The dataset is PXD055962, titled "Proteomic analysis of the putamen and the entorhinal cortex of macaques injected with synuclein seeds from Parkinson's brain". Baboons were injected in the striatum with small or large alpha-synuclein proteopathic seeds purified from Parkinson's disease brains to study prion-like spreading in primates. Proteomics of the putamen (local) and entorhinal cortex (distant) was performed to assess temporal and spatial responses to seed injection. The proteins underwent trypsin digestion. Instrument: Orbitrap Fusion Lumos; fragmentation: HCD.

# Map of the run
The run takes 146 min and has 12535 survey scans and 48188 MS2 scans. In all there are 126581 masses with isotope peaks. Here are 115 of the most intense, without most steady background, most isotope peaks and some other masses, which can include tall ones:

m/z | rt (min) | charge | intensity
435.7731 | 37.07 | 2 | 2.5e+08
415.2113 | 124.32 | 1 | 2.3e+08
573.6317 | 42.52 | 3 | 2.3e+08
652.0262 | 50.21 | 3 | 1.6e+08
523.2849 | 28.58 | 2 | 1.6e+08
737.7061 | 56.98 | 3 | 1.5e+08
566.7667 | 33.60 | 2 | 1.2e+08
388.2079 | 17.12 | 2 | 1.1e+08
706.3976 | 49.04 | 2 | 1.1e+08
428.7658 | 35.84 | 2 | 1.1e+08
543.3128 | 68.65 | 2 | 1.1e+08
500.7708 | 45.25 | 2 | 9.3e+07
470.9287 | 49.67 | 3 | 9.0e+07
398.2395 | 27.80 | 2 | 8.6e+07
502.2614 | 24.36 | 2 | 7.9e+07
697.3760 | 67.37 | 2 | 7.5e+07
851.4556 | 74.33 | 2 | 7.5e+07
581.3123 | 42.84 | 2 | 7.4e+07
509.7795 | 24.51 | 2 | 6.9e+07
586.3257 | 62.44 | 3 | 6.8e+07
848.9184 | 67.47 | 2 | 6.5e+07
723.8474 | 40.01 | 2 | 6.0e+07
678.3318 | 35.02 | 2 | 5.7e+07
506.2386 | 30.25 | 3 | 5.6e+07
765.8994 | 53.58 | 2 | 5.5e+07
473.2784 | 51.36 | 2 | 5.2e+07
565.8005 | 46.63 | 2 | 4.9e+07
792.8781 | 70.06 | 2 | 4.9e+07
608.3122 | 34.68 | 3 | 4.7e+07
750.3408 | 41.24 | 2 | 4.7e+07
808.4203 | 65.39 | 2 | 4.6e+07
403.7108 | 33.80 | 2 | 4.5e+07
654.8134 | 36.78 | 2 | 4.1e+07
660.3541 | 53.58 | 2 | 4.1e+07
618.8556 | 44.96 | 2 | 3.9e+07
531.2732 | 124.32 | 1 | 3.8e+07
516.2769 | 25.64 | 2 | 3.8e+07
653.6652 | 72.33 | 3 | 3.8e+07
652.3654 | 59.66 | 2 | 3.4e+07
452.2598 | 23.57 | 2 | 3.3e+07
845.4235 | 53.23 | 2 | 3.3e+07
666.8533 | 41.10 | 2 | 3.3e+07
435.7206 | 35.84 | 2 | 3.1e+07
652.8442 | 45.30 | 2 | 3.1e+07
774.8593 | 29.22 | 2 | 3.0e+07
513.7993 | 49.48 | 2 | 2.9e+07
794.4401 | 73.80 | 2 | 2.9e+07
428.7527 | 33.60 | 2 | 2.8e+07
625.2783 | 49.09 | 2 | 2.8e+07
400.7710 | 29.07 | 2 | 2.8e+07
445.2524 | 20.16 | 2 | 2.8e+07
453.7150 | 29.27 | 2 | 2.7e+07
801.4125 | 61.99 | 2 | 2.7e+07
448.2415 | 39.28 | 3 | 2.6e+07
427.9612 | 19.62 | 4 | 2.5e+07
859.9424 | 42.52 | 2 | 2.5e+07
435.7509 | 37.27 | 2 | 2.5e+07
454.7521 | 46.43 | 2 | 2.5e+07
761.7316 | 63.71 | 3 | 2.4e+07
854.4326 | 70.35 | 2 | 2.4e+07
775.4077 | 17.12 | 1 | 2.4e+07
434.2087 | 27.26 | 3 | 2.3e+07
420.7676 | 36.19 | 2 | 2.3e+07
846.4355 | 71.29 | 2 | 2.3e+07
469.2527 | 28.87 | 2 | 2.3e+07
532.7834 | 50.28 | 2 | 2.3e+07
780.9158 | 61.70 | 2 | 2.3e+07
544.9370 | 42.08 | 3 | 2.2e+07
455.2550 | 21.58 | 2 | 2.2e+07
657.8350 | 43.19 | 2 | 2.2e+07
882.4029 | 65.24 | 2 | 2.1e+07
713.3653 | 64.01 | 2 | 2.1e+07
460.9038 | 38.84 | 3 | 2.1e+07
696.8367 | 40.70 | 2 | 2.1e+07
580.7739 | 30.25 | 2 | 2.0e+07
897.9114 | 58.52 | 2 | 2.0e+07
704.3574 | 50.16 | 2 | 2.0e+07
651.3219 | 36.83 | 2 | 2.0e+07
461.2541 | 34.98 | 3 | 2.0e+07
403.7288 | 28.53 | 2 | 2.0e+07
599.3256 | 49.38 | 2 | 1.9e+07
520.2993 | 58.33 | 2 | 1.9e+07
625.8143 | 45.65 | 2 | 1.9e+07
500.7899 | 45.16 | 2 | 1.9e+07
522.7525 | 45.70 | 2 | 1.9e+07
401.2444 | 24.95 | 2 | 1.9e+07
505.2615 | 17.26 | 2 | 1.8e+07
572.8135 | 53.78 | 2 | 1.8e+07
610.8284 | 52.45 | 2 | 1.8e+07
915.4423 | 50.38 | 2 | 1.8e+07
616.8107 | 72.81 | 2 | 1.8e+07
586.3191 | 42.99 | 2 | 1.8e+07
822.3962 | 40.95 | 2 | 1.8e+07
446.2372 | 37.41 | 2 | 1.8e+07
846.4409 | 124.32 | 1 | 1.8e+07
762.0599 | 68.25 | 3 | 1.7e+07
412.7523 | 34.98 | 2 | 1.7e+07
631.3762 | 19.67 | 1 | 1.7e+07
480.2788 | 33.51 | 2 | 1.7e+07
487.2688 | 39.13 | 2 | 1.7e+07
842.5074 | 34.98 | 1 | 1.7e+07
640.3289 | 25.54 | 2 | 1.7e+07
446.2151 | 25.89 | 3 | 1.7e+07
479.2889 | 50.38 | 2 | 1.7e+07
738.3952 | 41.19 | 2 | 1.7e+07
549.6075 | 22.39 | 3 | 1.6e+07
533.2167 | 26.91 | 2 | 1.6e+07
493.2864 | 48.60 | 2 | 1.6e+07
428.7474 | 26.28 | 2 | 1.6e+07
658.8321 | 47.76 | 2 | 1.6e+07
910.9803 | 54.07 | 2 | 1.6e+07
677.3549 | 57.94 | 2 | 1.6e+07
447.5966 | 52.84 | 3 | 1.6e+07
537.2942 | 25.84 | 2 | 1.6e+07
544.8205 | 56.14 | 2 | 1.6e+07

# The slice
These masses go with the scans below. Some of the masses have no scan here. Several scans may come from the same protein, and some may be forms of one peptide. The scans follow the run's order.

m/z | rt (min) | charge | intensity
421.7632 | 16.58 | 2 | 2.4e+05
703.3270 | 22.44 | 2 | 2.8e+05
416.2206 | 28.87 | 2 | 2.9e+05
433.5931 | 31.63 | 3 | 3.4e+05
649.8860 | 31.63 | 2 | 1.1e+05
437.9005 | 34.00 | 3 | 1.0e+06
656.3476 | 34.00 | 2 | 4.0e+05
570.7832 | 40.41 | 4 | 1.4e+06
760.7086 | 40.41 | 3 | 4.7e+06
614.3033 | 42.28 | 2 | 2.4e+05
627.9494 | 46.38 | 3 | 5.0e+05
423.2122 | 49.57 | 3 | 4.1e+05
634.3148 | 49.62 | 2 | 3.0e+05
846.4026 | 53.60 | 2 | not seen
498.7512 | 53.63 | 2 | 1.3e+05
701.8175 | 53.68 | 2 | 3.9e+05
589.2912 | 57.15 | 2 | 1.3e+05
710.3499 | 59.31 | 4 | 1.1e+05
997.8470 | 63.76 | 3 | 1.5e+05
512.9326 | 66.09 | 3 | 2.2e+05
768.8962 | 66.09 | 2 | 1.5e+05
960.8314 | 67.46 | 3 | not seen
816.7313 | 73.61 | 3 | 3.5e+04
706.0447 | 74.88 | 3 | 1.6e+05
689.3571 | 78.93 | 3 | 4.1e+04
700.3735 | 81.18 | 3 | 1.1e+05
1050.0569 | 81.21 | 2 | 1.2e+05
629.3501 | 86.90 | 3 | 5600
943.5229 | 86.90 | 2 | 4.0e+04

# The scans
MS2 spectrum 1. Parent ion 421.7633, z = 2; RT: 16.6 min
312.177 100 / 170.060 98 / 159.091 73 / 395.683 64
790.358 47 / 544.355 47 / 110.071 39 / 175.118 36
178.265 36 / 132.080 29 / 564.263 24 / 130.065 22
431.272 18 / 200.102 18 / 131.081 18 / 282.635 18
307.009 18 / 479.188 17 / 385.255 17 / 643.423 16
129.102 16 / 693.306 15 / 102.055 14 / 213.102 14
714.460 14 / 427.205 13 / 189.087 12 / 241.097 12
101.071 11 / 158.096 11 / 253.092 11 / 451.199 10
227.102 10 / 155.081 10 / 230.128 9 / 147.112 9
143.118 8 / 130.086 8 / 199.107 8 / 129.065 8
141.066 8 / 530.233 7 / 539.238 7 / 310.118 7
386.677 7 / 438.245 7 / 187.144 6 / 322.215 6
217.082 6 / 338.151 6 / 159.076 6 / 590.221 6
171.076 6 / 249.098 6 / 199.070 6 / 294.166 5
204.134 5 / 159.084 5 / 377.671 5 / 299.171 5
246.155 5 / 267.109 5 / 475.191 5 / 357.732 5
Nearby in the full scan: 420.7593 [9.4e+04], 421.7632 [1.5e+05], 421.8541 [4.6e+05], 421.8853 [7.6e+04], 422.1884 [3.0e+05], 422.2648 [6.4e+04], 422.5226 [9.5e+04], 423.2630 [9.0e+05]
What it could be:
1. GAAVIK[+57.0215]AR 0.90
Protein: Malate dehydrogenase (MDH1, A0A2I3MVX8, Papio anubis)
Peak assignments: 544.355 -> y4+ | 175.118 -> y1+ | 431.272 -> y3+ | 200.102 -> b3+ | 643.423 -> y5+ | 714.460 -> y6+ | 101.071 -> a2+ | 129.065 -> b2+ | 322.215 -> y5++ | 299.171 -> b4+ | 246.155 -> y2+ | 357.732 -> y6++

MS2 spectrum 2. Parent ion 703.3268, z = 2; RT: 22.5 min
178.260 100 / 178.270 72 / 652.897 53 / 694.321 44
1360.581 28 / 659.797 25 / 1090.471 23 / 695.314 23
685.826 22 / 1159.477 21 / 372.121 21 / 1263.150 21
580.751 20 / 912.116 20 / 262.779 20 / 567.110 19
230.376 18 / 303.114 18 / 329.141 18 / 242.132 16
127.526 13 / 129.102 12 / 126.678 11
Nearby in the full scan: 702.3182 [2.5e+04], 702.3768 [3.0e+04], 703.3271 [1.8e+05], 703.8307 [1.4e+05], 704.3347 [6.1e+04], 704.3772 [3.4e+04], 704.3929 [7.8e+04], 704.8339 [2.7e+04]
What it could be: no peptide assigned

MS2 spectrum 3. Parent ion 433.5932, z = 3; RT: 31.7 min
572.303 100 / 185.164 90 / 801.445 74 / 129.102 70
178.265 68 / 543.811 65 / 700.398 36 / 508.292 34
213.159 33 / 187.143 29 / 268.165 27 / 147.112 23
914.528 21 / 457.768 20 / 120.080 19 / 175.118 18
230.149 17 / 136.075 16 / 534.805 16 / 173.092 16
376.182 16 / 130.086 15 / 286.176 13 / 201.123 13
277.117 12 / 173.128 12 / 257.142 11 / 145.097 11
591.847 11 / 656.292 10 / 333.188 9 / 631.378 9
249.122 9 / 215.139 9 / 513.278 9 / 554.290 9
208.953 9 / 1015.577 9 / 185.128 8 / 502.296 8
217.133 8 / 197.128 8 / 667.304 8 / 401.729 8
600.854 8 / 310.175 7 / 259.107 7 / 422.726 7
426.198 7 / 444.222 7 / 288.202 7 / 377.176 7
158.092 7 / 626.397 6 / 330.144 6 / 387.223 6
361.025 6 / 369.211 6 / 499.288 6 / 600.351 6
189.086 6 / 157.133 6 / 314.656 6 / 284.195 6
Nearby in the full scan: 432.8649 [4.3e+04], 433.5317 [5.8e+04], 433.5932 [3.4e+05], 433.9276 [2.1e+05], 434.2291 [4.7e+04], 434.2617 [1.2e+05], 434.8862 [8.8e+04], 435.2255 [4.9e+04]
What it could be:
1. VLATLTKPVGGDK 0.99
Protein: 60S ribosomal protein L6 (A0A096N393, Papio anubis)
Peak assignments: 572.303 -> y6+ | 185.164 -> a2+ | 801.445 -> y8+ | 129.102 -> y1-H2O+ | 543.811 -> y11++ | 700.398 -> y7+ | 508.292 -> y10++ | 213.159 -> b2+ | 187.143 -> internal TL-CO | 268.165 -> internal LAT-H2O | 147.112 -> y1+ | 914.528 -> y9+ | 457.768 -> y9++ | 230.149 -> internal TK | 534.805 -> y11-H2O++ | 173.092 -> internal AT | 376.182 -> y4+ | 130.086 -> y1-NH3+ | 286.176 -> internal LAT | 145.097 -> internal AT-CO | 215.139 -> internal TL | 554.290 -> y6-H2O+ | 1015.577 -> y10+ | 185.128 -> internal LA | 197.128 -> internal PV | 600.854 -> y12++ 13C | 426.198 -> internal PVGGD | 387.223 -> internal ATLT | 499.288 -> y10-H2O++ | 600.351 -> y12++ | 157.133 -> internal LA-CO | 284.195 -> b3+

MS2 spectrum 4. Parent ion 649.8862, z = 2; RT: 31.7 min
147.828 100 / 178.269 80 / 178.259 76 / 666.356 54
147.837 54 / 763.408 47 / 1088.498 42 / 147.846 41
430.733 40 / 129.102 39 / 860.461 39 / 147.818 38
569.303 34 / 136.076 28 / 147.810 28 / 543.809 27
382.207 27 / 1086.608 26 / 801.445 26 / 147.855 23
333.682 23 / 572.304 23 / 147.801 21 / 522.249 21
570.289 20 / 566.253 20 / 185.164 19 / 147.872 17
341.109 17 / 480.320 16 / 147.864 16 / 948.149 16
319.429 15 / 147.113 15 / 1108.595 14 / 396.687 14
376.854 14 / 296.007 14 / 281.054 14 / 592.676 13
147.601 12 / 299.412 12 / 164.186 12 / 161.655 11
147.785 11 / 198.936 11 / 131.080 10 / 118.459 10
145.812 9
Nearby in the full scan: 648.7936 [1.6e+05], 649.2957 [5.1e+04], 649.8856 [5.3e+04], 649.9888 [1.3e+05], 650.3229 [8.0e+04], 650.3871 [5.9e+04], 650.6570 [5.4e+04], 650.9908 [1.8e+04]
Same neutral mass as scan 3, in a different charge state and at about the same time. Shared peaks include scan 3's y1+, y6+, y8+ and y11++.
What it could be:
1. VLATLTKPVGGDK 0.90
Protein: 60S ribosomal protein L6 (A0A096N393, Papio anubis)
Peak assignments: 129.102 -> y1-H2O+ | 543.809 -> y11++ | 1086.608 -> y11+ | 801.445 -> y8+ | 572.304 -> y6+ | 185.164 -> a2+ | 480.320 -> b5-H2O+ | 147.113 -> y1+
Apparently also in the isolation window: YSALHTQSAEPPPPEPAR, 3+, precursor 649.99. Ions: 569.303 -> y5+ | 666.356 -> y6+ | 763.408 -> y7+ | 860.461 -> y8+ | 1088.498 -> b10+

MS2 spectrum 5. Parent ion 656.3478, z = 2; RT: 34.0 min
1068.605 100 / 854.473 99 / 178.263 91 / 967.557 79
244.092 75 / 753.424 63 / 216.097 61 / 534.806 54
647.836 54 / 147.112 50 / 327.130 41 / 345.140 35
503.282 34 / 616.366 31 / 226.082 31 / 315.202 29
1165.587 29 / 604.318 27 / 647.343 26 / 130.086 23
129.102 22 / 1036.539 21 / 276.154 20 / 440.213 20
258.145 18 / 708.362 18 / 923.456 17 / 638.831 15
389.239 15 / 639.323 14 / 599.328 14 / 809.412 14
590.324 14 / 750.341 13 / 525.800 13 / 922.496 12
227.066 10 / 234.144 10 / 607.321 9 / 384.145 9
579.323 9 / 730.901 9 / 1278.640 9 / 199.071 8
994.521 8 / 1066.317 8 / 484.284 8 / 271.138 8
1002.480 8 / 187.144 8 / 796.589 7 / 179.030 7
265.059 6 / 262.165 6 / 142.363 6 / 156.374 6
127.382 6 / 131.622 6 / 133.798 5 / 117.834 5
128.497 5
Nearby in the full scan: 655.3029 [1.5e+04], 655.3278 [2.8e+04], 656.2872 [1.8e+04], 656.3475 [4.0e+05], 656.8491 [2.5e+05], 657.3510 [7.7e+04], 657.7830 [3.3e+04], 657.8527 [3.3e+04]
What it could be:
1. NETLTHLNLEK 0.99
Protein: Protein FAM162A (FAM162A, A0A8I5N7C8, Papio anubis)
Peak assignments: 1068.605 -> y9+ | 854.473 -> y7+ | 967.557 -> y8+ | 244.092 -> b2+ | 753.424 -> y6+ | 216.097 -> a2+ | 534.806 -> y9++ | 647.836 -> p-NH3++ | 147.112 -> y1+ | 327.130 -> b3-H2O+ | 345.140 -> b3+ | 503.282 -> y4+ | 616.366 -> y5+ | 226.082 -> b2-H2O+ | 1165.587 -> b10+ | 647.343 -> p-H2O++ | 130.086 -> y1-NH3+ | 129.102 -> y1-H2O+ | 1036.539 -> b9+ | 276.154 -> y2+ | 440.213 -> b4-H2O+ | 258.145 -> y2-H2O+ | 923.456 -> b8+ | 389.239 -> y3+ | 599.328 -> y10++ | 809.412 -> b7+ | 590.324 -> y10-H2O++ | 525.800 -> y9-H2O++ | 227.066 -> b2-NH3+ | 484.284 -> y8++

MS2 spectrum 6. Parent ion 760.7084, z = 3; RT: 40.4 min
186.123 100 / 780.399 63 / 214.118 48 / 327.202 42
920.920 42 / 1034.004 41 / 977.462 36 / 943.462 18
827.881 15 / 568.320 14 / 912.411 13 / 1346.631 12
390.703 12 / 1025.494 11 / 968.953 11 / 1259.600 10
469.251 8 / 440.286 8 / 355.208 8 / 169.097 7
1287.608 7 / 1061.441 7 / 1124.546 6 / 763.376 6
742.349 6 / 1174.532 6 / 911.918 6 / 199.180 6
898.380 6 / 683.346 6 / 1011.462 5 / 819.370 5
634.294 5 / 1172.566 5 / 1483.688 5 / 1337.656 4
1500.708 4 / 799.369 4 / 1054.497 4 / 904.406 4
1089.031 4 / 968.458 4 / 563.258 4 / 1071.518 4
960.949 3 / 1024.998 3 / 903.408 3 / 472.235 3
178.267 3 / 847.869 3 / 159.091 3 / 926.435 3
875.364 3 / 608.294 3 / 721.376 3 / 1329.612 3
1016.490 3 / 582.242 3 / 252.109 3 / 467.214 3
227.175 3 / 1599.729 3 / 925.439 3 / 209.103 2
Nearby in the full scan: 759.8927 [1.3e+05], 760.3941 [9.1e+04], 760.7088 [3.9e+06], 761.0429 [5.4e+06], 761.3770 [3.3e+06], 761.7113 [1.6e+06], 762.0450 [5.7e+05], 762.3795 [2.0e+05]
What it could be:
1. NVIIWGNHSSTQYPDVNHAK 0.99
Protein: Malate dehydrogenase (MDH1, A0A2I3MVX8, Papio anubis)
Peak assignments: 186.123 -> a2+ | 780.399 -> y7+ | 214.118 -> b2+ | 327.202 -> b3+ | 920.920 -> y16++ | 1034.004 -> y18++ | 977.462 -> y17++ | 943.462 -> y8+ | 827.881 -> y15++ | 568.320 -> y5+ | 912.411 -> y16-NH3++ | 1346.631 -> y12+ | 390.703 -> y7++ | 1025.494 -> y18-NH3++ | 968.953 -> y17-NH3++ | 1259.600 -> y11+ | 469.251 -> y4+ | 440.286 -> b4+ | 355.208 -> y3+ | 763.376 -> y7-NH3+ | 742.349 -> y13++ | 911.918 -> y16-H2O++ | 199.180 -> internal II-CO | 683.346 -> y6+ | 819.370 -> y15-NH3++ | 634.294 -> internal PDVNHA | 1172.566 -> y10+ | 1483.688 -> y13+ | 1337.656 -> b12+ | 1500.708 -> b13+ | 799.369 -> y14++ | 1054.497 -> y9-NH3+ | 968.458 -> y17-H2O++ | 563.258 -> internal PDVNH | 1071.518 -> y9+ | 1024.998 -> y18-H2O++ | 472.235 -> y8++ | 159.091 -> Imm-W | 926.435 -> y8-NH3+ | 1329.612 -> y12-NH3+ | 252.109 -> internal NH | 227.175 -> internal II | 209.103 -> internal HA

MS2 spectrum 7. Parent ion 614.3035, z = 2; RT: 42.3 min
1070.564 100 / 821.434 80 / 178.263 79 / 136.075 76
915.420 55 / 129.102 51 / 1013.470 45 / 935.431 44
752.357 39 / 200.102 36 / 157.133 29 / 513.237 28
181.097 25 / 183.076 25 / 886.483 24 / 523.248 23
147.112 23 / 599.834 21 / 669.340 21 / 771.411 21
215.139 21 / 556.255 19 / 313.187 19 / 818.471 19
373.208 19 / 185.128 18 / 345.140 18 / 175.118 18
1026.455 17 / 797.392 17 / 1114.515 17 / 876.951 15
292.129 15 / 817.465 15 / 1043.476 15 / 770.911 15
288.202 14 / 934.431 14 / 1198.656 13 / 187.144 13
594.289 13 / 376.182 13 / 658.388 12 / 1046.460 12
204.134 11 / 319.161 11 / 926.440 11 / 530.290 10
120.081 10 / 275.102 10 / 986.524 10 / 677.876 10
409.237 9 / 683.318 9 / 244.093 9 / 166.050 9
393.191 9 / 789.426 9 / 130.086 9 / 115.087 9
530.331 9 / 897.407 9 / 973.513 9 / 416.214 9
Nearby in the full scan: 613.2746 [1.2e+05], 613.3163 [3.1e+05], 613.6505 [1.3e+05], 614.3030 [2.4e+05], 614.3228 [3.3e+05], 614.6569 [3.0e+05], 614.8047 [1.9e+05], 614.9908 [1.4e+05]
What it could be:
1. LTSEQLYSMR 0.99
Protein: Cytochrome c oxidase assembly factor 3 (A0A2I3MGF0, Papio anubis)
Peak assignments: 136.075 -> Imm-Y | 1013.470 -> y8+ | 669.340 -> y5+ | 215.139 -> b2+ | 556.255 -> y4+ | 175.118 -> y1+ | 797.392 -> y6+ | 1114.515 -> y9+ | 187.144 -> a2+ | 926.440 -> y7+ | 393.191 -> y3+

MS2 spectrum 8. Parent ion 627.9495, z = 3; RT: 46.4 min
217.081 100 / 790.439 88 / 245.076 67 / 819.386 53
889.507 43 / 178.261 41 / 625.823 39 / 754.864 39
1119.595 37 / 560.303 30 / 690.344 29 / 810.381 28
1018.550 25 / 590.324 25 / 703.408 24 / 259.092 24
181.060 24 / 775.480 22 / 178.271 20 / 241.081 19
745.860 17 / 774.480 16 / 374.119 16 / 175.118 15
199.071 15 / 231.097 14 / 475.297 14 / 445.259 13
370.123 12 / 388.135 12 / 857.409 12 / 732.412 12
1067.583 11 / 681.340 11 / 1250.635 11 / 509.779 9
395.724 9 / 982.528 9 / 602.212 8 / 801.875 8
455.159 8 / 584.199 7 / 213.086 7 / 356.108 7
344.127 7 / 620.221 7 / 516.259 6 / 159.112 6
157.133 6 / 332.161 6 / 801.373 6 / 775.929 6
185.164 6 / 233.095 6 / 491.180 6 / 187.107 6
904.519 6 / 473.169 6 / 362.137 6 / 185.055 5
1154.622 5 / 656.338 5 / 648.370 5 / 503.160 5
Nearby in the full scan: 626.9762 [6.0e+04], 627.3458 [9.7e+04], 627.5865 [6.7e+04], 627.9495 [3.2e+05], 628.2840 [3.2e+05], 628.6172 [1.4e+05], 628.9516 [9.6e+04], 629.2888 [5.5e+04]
What it could be:
1. DEEEEMTEVSLDATKR 0.99
Protein: Tenascin-R (TNR, A0A096NDK5, Papio anubis)
Peak assignments: 217.081 -> a2+ | 790.439 -> y7+ | 245.076 -> b2+ | 819.386 -> y14++ | 889.507 -> y8+ | 625.823 -> y11++ | 754.864 -> y13++ | 1119.595 -> y10+ | 560.303 -> y10++ | 690.344 -> y12++ | 810.381 -> y14-H2O++ | 1018.550 -> y9+ | 590.324 -> y5+ | 703.408 -> y6+ | 259.092 -> internal EE | 241.081 -> internal EE-H2O | 745.860 -> y13-H2O++ | 374.119 -> b3+ | 175.118 -> y1+ | 231.097 -> internal TE | 475.297 -> y4+ | 445.259 -> y8++ | 370.123 -> internal EEE-H2O | 388.135 -> internal EEE | 681.340 -> y12-H2O++ | 1250.635 -> y11+ | 509.779 -> y9++ | 395.724 -> y7++ | 213.086 -> internal TE-H2O | 356.108 -> b3-H2O+ | 344.127 -> internal EMT-H2O | 159.112 -> internal VS-CO | 233.095 -> internal MT | 491.180 -> internal EEMT | 187.107 -> internal VS | 362.137 -> internal EMT | 503.160 -> b4+

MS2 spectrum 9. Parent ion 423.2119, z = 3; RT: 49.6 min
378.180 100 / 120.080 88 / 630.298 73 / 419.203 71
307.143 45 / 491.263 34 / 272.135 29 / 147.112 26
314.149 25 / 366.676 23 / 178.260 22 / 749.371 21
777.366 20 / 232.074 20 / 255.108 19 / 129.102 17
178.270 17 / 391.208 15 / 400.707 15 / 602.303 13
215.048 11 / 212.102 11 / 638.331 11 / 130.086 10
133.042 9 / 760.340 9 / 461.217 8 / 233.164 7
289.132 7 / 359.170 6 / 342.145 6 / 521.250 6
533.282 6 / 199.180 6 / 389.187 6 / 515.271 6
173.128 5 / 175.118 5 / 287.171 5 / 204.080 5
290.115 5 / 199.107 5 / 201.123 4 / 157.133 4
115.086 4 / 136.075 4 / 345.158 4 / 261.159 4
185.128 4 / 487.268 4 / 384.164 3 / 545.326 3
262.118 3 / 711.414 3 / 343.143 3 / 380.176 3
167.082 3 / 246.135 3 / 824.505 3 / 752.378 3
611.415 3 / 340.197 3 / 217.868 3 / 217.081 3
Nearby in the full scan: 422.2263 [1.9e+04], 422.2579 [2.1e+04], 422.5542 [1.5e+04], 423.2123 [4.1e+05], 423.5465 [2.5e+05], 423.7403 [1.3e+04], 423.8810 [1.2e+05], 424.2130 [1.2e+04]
What it could be:
1. DRFPNFLAC[+57.0215]K 0.99
Protein: NADH dehydrogenase [ubiquinone] 1 beta subcomplex subunit 7 (NDUFB7, A0A0A0MU83, Papio anubis)
Peak assignments: 378.180 -> y3+ | 120.080 -> Imm-F | 630.298 -> b5+ | 419.203 -> b3+ | 307.143 -> y2+ | 491.263 -> y4+ | 272.135 -> b2+ | 147.112 -> y1+ | 749.371 -> a6+ | 777.366 -> b6+ | 232.074 -> internal AC[+57.0215] | 255.108 -> b2-NH3+ | 129.102 -> y1-H2O+ | 391.208 -> a3+ | 602.303 -> a5+ | 212.102 -> internal PN | 638.331 -> y5+ | 130.086 -> y1-NH3+ | 133.042 -> Imm-C(cam) | 760.340 -> b6-NH3+ | 233.164 -> internal FL-CO | 289.132 -> y2-H2O+ | 359.170 -> internal FPN | 389.187 -> b6++ | 515.271 -> internal RFPN | 204.080 -> internal AC[+57.0215]-CO | 290.115 -> y2-NH3+ | 157.133 -> internal LA-CO | 345.158 -> internal LAC[+57.0215] | 261.159 -> internal FL | 185.128 -> internal LA | 262.118 -> internal NF | 246.135 -> y4++ | 752.378 -> y6+

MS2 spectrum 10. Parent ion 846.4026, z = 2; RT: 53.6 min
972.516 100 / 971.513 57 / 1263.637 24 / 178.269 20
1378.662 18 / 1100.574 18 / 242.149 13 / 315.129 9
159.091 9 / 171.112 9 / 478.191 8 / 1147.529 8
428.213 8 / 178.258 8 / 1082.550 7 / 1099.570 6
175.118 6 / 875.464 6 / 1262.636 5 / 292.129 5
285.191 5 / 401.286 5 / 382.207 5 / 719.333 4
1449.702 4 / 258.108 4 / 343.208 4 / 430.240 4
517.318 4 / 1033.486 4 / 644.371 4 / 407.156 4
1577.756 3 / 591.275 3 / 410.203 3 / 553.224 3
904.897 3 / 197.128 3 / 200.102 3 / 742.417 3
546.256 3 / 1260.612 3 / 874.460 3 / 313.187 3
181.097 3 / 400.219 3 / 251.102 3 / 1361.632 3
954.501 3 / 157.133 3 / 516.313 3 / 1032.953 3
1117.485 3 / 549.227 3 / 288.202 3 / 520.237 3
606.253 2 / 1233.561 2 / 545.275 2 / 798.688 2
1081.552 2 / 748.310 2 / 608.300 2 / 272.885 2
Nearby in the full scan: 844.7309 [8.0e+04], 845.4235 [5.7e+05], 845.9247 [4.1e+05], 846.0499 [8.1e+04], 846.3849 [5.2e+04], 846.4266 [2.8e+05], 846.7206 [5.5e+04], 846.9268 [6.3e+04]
What it could be:
1. AISC[+57.0215]LNC[+57.0215]MAQLSPAR 0.90
Protein: Wolframin (WFS1, A0A8I5NSY6, Papio anubis)
Peak assignments: 1147.529 -> y10+ | 175.118 -> y1+ | 343.208 -> y3+ | 430.240 -> y4+ | 1033.486 -> y9+ | 742.417 -> y7+ | 1260.612 -> y11+ | 157.133 -> a2+ | 545.275 -> b5+
Apparently also in the isolation window: IGAADYQPTEQDILR, 2+, precursor 845.42. Ions: 171.112 -> b2+ | 242.149 -> b3+ | 288.202 -> y2+ | 313.187 -> b4+ | 401.286 -> y3+ | 428.213 -> b5+ | 516.313 -> y4+ | 591.275 -> b6+ | 644.371 -> y5+ | 719.333 -> b7+ | 874.460 -> y7+ | 971.513 -> y8+ | 1099.570 -> y9+ | 1262.636 -> y10+

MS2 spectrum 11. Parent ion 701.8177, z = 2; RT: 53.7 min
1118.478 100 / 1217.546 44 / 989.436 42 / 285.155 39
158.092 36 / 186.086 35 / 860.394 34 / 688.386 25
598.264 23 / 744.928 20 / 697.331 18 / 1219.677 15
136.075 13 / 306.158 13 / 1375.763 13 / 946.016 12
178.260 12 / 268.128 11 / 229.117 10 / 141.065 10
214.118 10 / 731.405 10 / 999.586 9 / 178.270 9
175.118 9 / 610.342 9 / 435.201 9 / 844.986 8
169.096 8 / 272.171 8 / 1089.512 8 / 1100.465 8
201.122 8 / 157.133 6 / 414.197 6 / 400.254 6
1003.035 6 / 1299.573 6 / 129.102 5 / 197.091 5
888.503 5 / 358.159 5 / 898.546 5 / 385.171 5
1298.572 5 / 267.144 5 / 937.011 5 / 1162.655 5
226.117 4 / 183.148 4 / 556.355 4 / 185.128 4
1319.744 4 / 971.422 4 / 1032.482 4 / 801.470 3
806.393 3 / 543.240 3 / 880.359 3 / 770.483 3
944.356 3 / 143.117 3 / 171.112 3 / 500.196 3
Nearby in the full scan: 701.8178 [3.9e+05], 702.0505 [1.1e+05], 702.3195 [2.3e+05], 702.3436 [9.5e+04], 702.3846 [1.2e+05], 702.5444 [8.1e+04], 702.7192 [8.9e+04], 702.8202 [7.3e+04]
What it could be:
1. NAVEEYVYEMR 0.99
Protein: Heat shock 70 kDa protein 4 (HSPA4, A0A2I3MR44, Papio anubis)
Peak assignments: 1118.478 -> y8+ | 1217.546 -> y9+ | 989.436 -> y7+ | 285.155 -> b3+ | 158.092 -> a2+ | 186.086 -> b2+ | 860.394 -> y6+ | 598.264 -> y4+ | 697.331 -> y5+ | 136.075 -> Imm-Y | 306.158 -> y2+ | 268.128 -> b3-NH3+ | 229.117 -> internal VE | 175.118 -> y1+ | 435.201 -> y3+ | 1100.465 -> y8-H2O+ | 201.122 -> internal VE-CO | 414.197 -> b4+ | 358.159 -> internal VEE | 267.144 -> b3-H2O+ | 971.422 -> y7-H2O+ | 543.240 -> b5+ | 143.117 -> internal AV-CO | 171.112 -> internal AV

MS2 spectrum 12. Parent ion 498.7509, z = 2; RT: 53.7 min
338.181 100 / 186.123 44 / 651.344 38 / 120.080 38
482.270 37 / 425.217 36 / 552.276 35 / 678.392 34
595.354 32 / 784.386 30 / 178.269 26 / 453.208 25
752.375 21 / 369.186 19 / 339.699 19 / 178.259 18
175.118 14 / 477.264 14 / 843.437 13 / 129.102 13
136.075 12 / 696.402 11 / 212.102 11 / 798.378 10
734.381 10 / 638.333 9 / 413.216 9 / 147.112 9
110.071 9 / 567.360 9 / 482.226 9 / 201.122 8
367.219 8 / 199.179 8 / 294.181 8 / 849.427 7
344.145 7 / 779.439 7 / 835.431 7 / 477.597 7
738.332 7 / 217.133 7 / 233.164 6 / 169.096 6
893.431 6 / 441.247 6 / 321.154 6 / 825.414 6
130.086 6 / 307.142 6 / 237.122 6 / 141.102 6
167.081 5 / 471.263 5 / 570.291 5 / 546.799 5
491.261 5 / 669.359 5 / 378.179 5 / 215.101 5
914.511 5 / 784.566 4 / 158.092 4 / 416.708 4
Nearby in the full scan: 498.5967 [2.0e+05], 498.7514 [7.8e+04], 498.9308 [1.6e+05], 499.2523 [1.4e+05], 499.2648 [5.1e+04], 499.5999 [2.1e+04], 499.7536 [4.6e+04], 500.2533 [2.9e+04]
Compared with scan 9, this peptide measures about 271.13 Da lighter. Recurring here: scan 9's y1+, y2+, y3+, y4+, y5+ and y6+.
What it could be:
1. FPNFLAC[+57.0215]K 0.99
Protein: NADH dehydrogenase [ubiquinone] 1 beta subcomplex subunit 7 (NDUFB7, A0A0A0MU83, Papio anubis)
Peak assignments: 120.080 -> Imm-F | 425.217 -> y7++ | 752.375 -> y6+ | 129.102 -> y1-H2O+ | 638.333 -> y5+ | 147.112 -> y1+ | 849.427 -> y7+ | 217.133 -> a2+ | 130.086 -> y1-NH3+ | 307.142 -> y2+ | 491.261 -> y4+ | 378.179 -> y3+ | 416.708 -> y7-NH3++
Apparently also in the isolation window: RPDLLTM[+15.9949]VVDYR, 3+, precursor 498.60. Ions: 175.118 -> y1+ | 338.181 -> y2+ | 369.186 -> b3+ | 453.208 -> y3+ | 482.270 -> b4+ | 552.276 -> y4+ | 595.354 -> b5+ | 651.344 -> y5+ | 696.402 -> b6+ | 798.378 -> y6+ | 843.437 -> b7+

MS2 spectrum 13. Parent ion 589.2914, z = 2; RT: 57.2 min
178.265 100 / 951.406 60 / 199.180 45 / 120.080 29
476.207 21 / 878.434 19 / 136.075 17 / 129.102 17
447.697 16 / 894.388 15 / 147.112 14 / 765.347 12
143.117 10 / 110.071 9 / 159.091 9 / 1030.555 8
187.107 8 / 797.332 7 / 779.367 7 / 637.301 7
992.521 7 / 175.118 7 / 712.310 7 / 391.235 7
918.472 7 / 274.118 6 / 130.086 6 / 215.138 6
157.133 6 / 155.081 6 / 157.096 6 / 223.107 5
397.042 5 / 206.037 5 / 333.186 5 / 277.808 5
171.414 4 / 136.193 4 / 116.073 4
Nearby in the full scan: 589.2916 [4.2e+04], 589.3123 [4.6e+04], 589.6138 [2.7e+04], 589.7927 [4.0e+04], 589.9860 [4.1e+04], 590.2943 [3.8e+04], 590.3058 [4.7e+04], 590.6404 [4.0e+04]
What it could be:
1. LLGPC[+57.0215]MDIMK 0.99
Protein: cAMP-dependent protein kinase type II-alpha regulatory subunit (PRKAR2A, A0A096N538, Papio anubis)
Peak assignments: 951.406 -> y8+ | 199.180 -> a2+ | 476.207 -> y8++ | 129.102 -> y1-H2O+ | 447.697 -> y7++ | 894.388 -> y7+ | 147.112 -> y1+ | 797.332 -> y6+ | 637.301 -> y5+ | 391.235 -> y3+ | 130.086 -> y1-NH3+

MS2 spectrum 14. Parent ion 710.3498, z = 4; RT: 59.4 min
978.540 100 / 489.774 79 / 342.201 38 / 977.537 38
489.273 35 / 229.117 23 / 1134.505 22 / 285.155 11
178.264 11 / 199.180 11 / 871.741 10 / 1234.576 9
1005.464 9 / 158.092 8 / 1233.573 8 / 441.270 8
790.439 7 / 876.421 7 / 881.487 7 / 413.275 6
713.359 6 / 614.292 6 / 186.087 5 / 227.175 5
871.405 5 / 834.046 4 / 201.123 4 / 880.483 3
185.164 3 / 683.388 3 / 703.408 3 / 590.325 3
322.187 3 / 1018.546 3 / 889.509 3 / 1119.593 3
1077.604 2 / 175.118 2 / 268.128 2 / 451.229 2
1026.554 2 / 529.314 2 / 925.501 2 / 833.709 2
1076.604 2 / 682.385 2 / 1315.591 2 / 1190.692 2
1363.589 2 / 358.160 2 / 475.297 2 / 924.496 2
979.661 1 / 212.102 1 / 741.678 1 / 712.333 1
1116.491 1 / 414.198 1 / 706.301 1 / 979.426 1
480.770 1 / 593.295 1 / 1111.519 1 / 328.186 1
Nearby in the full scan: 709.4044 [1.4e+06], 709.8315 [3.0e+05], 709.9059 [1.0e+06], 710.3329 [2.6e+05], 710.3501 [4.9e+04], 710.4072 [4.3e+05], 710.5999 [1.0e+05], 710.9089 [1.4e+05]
Against scan 8, the neutral mass is about 956.54 Da heavier. Shared peaks include scan 8's y1+, y4+, y5+, y6+, y7+, y8+, y9+ and y10+.
What it could be:
1. LILNYSPRDEEEEMTEVSLDATKR 0.90
Protein: Tenascin-R (TNR, A0A096NDK5, Papio anubis)
Peak assignments: 199.180 -> a2+ | 871.741 -> y22+++ 13C | 158.092 -> y1-NH3+ | 790.439 -> y7+ | 227.175 -> b2+ | 871.405 -> y22+++ | 834.046 -> y21+++ 13C | 703.408 -> y6+ | 590.325 -> y5+ | 1018.546 -> y9+ | 889.509 -> y8+ | 1119.593 -> y10+ | 175.118 -> y1+ | 833.709 -> y21+++ | 475.297 -> y4+ | 712.333 -> y18+++ | 1111.519 -> y19++
Apparently also in the isolation window: NAVEEYVYEFR, 2+, precursor 709.83. Ions: 186.087 -> b2+ | 285.155 -> b3+ | 322.187 -> y2+ | 414.198 -> b4+ | 451.229 -> y3+ | 614.292 -> y4+ | 706.301 -> b6+ | 713.359 -> y5+ | 876.421 -> y6+ | 1005.464 -> y7+ | 1134.505 -> y8+ | 1233.573 -> y9+

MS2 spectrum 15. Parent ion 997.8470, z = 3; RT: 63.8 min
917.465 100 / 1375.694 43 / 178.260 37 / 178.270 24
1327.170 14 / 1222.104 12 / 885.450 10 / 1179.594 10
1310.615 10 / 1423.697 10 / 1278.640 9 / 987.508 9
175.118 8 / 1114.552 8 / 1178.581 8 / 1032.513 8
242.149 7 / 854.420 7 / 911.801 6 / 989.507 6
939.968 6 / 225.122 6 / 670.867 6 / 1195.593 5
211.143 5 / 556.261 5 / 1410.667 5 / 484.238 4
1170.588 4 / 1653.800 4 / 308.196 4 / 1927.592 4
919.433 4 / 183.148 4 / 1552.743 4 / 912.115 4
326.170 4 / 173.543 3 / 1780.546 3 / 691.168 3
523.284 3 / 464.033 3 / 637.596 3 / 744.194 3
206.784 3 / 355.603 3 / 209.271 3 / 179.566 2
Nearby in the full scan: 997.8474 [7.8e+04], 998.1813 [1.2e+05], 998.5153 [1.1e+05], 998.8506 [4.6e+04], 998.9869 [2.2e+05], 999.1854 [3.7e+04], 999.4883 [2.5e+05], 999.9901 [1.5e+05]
What it could be:
1. LQPPLSQYSVQALRPGSC[+57.0215]YEVSVSAVR 0.90
Protein: Tenascin-R (TNR, A0A096NDK5, Papio anubis)
Peak assignments: 917.465 -> y25+++ | 1375.694 -> y25++ | 1327.170 -> y24++ | 1222.104 -> y22++ | 1278.640 -> y23++ | 175.118 -> y1+ | 1114.552 -> y20++ | 1178.581 -> y21++ | 242.149 -> b2+ | 989.507 -> y18++ | 939.968 -> y17++ | 225.122 -> b2-NH3+ | 1410.667 -> y13+ | 308.196 -> internal PPL | 523.284 -> internal PPLSQ

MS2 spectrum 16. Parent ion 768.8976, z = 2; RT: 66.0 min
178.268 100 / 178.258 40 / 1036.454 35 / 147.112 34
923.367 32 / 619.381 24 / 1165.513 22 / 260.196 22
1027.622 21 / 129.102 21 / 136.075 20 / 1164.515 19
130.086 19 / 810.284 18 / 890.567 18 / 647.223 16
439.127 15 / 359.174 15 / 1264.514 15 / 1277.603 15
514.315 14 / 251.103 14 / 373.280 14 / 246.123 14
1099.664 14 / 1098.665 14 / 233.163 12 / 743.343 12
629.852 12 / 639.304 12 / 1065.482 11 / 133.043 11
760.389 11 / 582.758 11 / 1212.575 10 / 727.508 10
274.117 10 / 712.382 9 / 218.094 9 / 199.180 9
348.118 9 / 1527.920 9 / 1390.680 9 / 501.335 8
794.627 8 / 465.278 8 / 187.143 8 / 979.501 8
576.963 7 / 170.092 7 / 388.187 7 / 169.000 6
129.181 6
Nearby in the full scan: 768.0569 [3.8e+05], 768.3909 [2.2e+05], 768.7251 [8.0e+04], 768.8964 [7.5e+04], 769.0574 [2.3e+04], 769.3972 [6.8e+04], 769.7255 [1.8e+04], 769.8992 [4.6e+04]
What it could be:
1. DYC[+57.0215]AHYLIQLLK 0.99
Protein: NADH dehydrogenase [ubiquinone] 1 beta subcomplex subunit 7 (NDUFB7, A0A0A0MU83, Papio anubis)
Peak assignments: 1036.454 -> b8+ | 147.112 -> y1+ | 923.367 -> b7+ | 1165.513 -> b9+ 13C | 260.196 -> y2+ | 1027.622 -> y8+ | 129.102 -> y1-H2O+ | 136.075 -> Imm-Y | 1164.515 -> b9+ | 130.086 -> y1-NH3+ | 810.284 -> b6+ | 890.567 -> y7+ | 647.223 -> b5+ | 439.127 -> b3+ | 1277.603 -> b10+ | 514.315 -> y8++ | 251.103 -> a2+ | 373.280 -> y3+ | 1099.664 -> y9+ 13C | 1098.665 -> y9+ | 629.852 -> y10++ | 639.304 -> b10++ | 133.043 -> Imm-C(cam) | 760.389 -> p-NH3++ | 582.758 -> b9++ | 727.508 -> y6+ | 1390.680 -> b11+ | 501.335 -> y4+

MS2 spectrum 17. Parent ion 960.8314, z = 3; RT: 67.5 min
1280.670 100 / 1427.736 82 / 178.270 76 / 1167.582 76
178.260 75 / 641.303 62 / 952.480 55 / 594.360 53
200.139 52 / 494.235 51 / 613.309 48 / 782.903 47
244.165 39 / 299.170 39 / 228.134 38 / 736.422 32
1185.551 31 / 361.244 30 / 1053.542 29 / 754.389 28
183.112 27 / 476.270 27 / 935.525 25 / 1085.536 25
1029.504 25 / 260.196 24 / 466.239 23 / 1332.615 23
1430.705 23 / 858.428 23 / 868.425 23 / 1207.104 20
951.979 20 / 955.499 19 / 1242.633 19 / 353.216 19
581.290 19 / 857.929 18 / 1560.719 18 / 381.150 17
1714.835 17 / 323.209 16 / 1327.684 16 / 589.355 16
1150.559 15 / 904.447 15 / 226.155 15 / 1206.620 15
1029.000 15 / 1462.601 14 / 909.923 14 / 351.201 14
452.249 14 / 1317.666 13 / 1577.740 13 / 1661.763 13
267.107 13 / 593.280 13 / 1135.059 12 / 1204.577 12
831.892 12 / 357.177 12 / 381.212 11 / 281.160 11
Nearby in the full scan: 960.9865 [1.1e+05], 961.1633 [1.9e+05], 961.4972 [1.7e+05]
What it could be:
1. QVAVAELLENVGQVNEHDGGVQPGPVPK 0.90
Protein: Wolframin (WFS1, A0A8I5NSY6, Papio anubis)
Peak assignments: 594.360 -> y6+ | 200.139 -> a2+ | 244.165 -> y2+ | 299.170 -> b3+ | 228.134 -> b2+ | 935.525 -> y10+ | 1085.536 -> y21++ | 1029.504 -> y20++ 13C | 1430.705 -> y14+ | 858.428 -> y17++ 13C | 581.290 -> b6-NH3+ | 857.929 -> y17++ | 381.150 -> internal NEH | 1714.835 -> y17+ | 226.155 -> y2-H2O+ | 1206.620 -> y23++ | 1029.000 -> y20++ | 351.201 -> internal PGPV | 452.249 -> b5-NH3+ | 1135.059 -> b22-H2O++ | 381.212 -> b4-NH3+ | 281.160 -> b3-H2O+
Apparently also in the isolation window: LNEHFLNTTDFLDTIK, 2+, precursor 960.99. Ions: 260.196 -> y2+ | 357.177 -> b3+ | 361.244 -> y3+ | 476.270 -> y4+ | 494.235 -> b4+ | 589.355 -> y5+ | 641.303 -> b5+ | 736.422 -> y6+ | 754.389 -> b6+ | 868.425 -> b7+ | 1053.542 -> y9+ | 1167.582 -> y10+ | 1185.551 -> b10+ | 1280.670 -> y11+ | 1332.615 -> b11+ | 1427.736 -> y12+ | 1560.719 -> b13+

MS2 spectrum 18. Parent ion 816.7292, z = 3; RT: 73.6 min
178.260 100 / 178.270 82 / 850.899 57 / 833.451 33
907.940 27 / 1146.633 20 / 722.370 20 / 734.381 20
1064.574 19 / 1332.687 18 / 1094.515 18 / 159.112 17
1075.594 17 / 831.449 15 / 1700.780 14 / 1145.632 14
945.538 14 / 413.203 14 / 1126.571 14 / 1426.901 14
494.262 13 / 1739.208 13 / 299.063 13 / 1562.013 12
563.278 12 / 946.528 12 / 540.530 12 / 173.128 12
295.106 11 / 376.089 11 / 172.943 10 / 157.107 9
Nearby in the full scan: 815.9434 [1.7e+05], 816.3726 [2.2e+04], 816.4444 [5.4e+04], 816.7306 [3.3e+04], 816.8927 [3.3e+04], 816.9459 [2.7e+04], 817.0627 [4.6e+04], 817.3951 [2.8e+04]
What it could be: no reliable match

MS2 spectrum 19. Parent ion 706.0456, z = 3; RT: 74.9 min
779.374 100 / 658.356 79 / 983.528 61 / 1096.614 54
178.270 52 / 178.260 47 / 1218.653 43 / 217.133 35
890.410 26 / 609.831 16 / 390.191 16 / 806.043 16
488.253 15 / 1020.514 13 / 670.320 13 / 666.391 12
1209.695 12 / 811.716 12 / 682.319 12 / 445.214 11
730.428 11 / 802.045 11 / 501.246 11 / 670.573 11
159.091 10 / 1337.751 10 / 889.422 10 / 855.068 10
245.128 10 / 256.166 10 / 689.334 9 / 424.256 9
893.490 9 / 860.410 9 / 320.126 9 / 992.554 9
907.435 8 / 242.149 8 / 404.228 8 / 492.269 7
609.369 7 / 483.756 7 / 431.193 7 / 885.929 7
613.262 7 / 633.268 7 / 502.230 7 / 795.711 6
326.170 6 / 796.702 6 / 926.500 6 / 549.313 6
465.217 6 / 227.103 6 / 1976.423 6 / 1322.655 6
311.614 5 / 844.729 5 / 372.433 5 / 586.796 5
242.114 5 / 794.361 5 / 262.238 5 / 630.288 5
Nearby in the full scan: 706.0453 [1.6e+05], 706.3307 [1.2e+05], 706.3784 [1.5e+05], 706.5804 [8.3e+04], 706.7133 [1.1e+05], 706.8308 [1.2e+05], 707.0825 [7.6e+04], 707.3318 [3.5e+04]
What it could be:
1. KGPNIVGPYGLLQPFADAMK 0.90
Protein: NADH-ubiquinone oxidoreductase chain 1 (ND1, K9MVJ3, Papio anubis)
Peak assignments: 779.374 -> y7+ | 983.528 -> b10+ | 1096.614 -> b11+ | 890.410 -> y8-NH3+ | 390.191 -> y7++ | 1020.514 -> y9+ | 666.391 -> b7+ | 1209.695 -> b12+ | 682.319 -> y6+ | 445.214 -> y8-H2O++ | 1337.751 -> b13+ | 889.422 -> y8-H2O+ | 424.256 -> internal PNIV | 907.435 -> y8+ | 492.269 -> b10++ | 609.369 -> b6+ | 483.756 -> b10-NH3++ | 431.193 -> internal PFAD | 633.268 -> internal PFADAM | 502.230 -> internal PFADA | 926.500 -> b9+

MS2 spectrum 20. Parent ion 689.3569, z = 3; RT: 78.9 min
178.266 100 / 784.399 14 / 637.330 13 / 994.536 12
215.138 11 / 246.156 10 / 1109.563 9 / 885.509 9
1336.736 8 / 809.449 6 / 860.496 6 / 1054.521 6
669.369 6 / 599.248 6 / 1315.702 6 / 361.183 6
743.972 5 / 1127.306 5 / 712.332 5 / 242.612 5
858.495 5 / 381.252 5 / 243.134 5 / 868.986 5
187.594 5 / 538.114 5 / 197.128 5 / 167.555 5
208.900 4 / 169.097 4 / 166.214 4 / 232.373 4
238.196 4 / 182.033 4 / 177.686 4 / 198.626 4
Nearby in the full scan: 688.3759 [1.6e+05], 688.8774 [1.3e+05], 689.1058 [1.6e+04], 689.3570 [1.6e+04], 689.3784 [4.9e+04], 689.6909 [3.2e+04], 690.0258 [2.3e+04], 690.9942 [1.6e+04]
What it could be:
1. EGFDPAIVKDPLFYLDAR 0.90
Protein: Arachidonate--CoA ligase (SLC27A4, A0A096P0L2, Papio anubis)
Peak assignments: 784.399 -> y6+ | 637.330 -> y5+ | 994.536 -> y8+ | 246.156 -> y2+ | 1109.563 -> y9+ | 1336.736 -> y11+ | 809.449 -> y14++ | 1054.521 -> b10-H2O+ | 599.248 -> b6-H2O+ | 361.183 -> y3+ | 712.332 -> b7-H2O+ | 381.252 -> internal PAIV

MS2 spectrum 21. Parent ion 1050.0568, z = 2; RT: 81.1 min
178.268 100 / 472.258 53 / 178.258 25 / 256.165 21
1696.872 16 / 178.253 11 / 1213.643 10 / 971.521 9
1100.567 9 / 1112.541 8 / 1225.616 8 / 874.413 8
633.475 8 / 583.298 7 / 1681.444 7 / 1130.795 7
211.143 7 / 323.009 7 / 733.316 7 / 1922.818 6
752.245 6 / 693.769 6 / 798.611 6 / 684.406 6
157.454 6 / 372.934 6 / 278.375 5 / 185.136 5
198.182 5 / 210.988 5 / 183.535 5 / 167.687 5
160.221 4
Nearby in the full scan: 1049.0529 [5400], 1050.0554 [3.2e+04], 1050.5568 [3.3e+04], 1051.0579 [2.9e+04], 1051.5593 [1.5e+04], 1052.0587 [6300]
What it could be:
1. AAIFPGDTILETGEVIPPMK 0.90
Protein: NADH dehydrogenase [ubiquinone] 1 beta subcomplex subunit 6 (TOPORS, A0A096P1D6, Papio anubis)
Peak assignments: 472.258 -> y4+ | 256.165 -> b3+ | 1696.872 -> y16+ | 1213.643 -> y11+ | 971.521 -> y9+ | 1100.567 -> y10+ | 684.406 -> y6+

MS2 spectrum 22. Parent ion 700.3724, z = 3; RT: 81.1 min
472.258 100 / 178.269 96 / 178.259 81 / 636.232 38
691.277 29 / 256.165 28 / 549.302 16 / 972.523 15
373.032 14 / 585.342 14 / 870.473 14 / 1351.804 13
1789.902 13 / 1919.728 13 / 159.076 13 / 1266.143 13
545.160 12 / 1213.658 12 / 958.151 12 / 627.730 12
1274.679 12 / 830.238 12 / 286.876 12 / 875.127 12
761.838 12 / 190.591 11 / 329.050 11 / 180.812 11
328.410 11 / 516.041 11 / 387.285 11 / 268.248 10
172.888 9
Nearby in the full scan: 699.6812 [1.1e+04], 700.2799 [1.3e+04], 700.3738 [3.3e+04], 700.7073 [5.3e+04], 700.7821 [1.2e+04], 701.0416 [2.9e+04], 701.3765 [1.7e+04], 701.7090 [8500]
Same neutral mass as scan 21, at another charge and at about the same time. The peaks in common include that scan's b3+, y4+ and y11+.
What it could be:
1. AAIFPGDTILETGEVIPPMK 0.90
Protein: NADH dehydrogenase [ubiquinone] 1 beta subcomplex subunit 6 (TOPORS, A0A096P1D6, Papio anubis)
Peak assignments: 472.258 -> y4+ | 256.165 -> b3+ | 585.342 -> y5+ | 870.473 -> y8+ | 1213.658 -> y11+

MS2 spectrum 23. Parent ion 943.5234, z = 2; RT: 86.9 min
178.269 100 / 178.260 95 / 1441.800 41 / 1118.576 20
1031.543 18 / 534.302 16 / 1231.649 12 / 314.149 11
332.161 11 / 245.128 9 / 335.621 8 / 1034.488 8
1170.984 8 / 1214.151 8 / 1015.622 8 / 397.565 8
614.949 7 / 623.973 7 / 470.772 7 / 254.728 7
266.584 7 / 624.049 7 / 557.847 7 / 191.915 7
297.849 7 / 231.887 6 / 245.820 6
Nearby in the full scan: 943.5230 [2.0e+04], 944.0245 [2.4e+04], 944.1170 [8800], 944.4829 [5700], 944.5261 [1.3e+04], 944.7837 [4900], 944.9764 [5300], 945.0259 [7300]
What it could be:
1. FPSLPILSPALTDVPYR 0.90
Protein: Glycogen debranching enzyme (AGL, A0A2I3M4U8, Papio anubis)
Peak assignments: 1441.800 -> y13+ | 1118.576 -> y10+ | 1031.543 -> y9+ | 534.302 -> y4+ | 1231.649 -> y11+ | 314.149 -> b3-H2O+ | 332.161 -> b3+ | 245.128 -> b2+

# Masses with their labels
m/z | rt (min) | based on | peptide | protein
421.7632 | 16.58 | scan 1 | GAAVIK[+57.0215]AR | MDH1
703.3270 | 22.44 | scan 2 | not assigned | -
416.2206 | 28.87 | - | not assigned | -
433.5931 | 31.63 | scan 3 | VLATLTKPVGGDK | 60S ribosomal protein L6 (A0A096N393)
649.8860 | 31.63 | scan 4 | VLATLTKPVGGDK | 60S ribosomal protein L6 (A0A096N393)
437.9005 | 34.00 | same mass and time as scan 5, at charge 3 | NETLTHLNLEK | FAM162A
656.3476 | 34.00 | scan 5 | NETLTHLNLEK | FAM162A
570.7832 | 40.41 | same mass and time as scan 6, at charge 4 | NVIIWGNHSSTQYPDVNHAK | MDH1
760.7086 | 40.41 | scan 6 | NVIIWGNHSSTQYPDVNHAK | MDH1
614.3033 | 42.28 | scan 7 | LTSEQLYSMR | Cytochrome c oxidase assembly factor 3 (A0A2I3MGF0)
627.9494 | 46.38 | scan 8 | DEEEEMTEVSLDATKR | TNR
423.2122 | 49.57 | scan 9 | DRFPNFLAC[+57.0215]K | NDUFB7
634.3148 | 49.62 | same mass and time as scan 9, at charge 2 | DRFPNFLAC[+57.0215]K | NDUFB7
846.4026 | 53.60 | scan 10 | AISC[+57.0215]LNC[+57.0215]MAQLSPAR | WFS1
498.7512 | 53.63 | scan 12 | FPNFLAC[+57.0215]K | NDUFB7
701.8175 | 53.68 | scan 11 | NAVEEYVYEMR | HSPA4
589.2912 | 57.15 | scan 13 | LLGPC[+57.0215]MDIMK | PRKAR2A
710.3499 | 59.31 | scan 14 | LILNYSPRDEEEEMTEVSLDATKR | TNR
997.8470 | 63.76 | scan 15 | LQPPLSQYSVQALRPGSC[+57.0215]YEVSVSAVR | TNR
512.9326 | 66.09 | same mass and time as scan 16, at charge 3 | DYC[+57.0215]AHYLIQLLK | NDUFB7
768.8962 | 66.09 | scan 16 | DYC[+57.0215]AHYLIQLLK | NDUFB7
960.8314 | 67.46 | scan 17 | QVAVAELLENVGQVNEHDGGVQPGPVPK | WFS1
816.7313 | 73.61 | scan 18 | not assigned | -
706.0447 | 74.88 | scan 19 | KGPNIVGPYGLLQPFADAMK | ND1
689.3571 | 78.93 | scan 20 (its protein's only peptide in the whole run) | EGFDPAIVKDPLFYLDAR | SLC27A4 (rests on one peptide)
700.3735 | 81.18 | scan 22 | AAIFPGDTILETGEVIPPMK | TOPORS
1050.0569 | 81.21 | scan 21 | AAIFPGDTILETGEVIPPMK | TOPORS
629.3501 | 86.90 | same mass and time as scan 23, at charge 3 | FPSLPILSPALTDVPYR | AGL
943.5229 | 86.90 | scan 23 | FPSLPILSPALTDVPYR | AGL

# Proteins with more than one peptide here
- Scans 1 and 6: 2 peptides of Malate dehydrogenase (MDH1, A0A2I3MVX8, Papio anubis). These scans cover residues 180-199 and 231-238 of its 334 residues.
- Scans 8, 14 and 15: 3 peptides of Tenascin-R (TNR, A0A096NDK5, Papio anubis). These scans cover residues 552-578 and 804-827 of its 1358 residues.
- Scans 9, 12 and 16: 3 peptides of NADH dehydrogenase [ubiquinone] 1 beta subcomplex subunit 7 (NDUFB7, A0A0A0MU83, Papio anubis). These scans cover residues 57-68 and 72-81 of its 137 residues.
- Scans 10 and 17: 2 peptides of Wolframin (WFS1, A0A8I5NSY6, Papio anubis). These scans cover residues 192-219 and 842-856 of its 888 residues.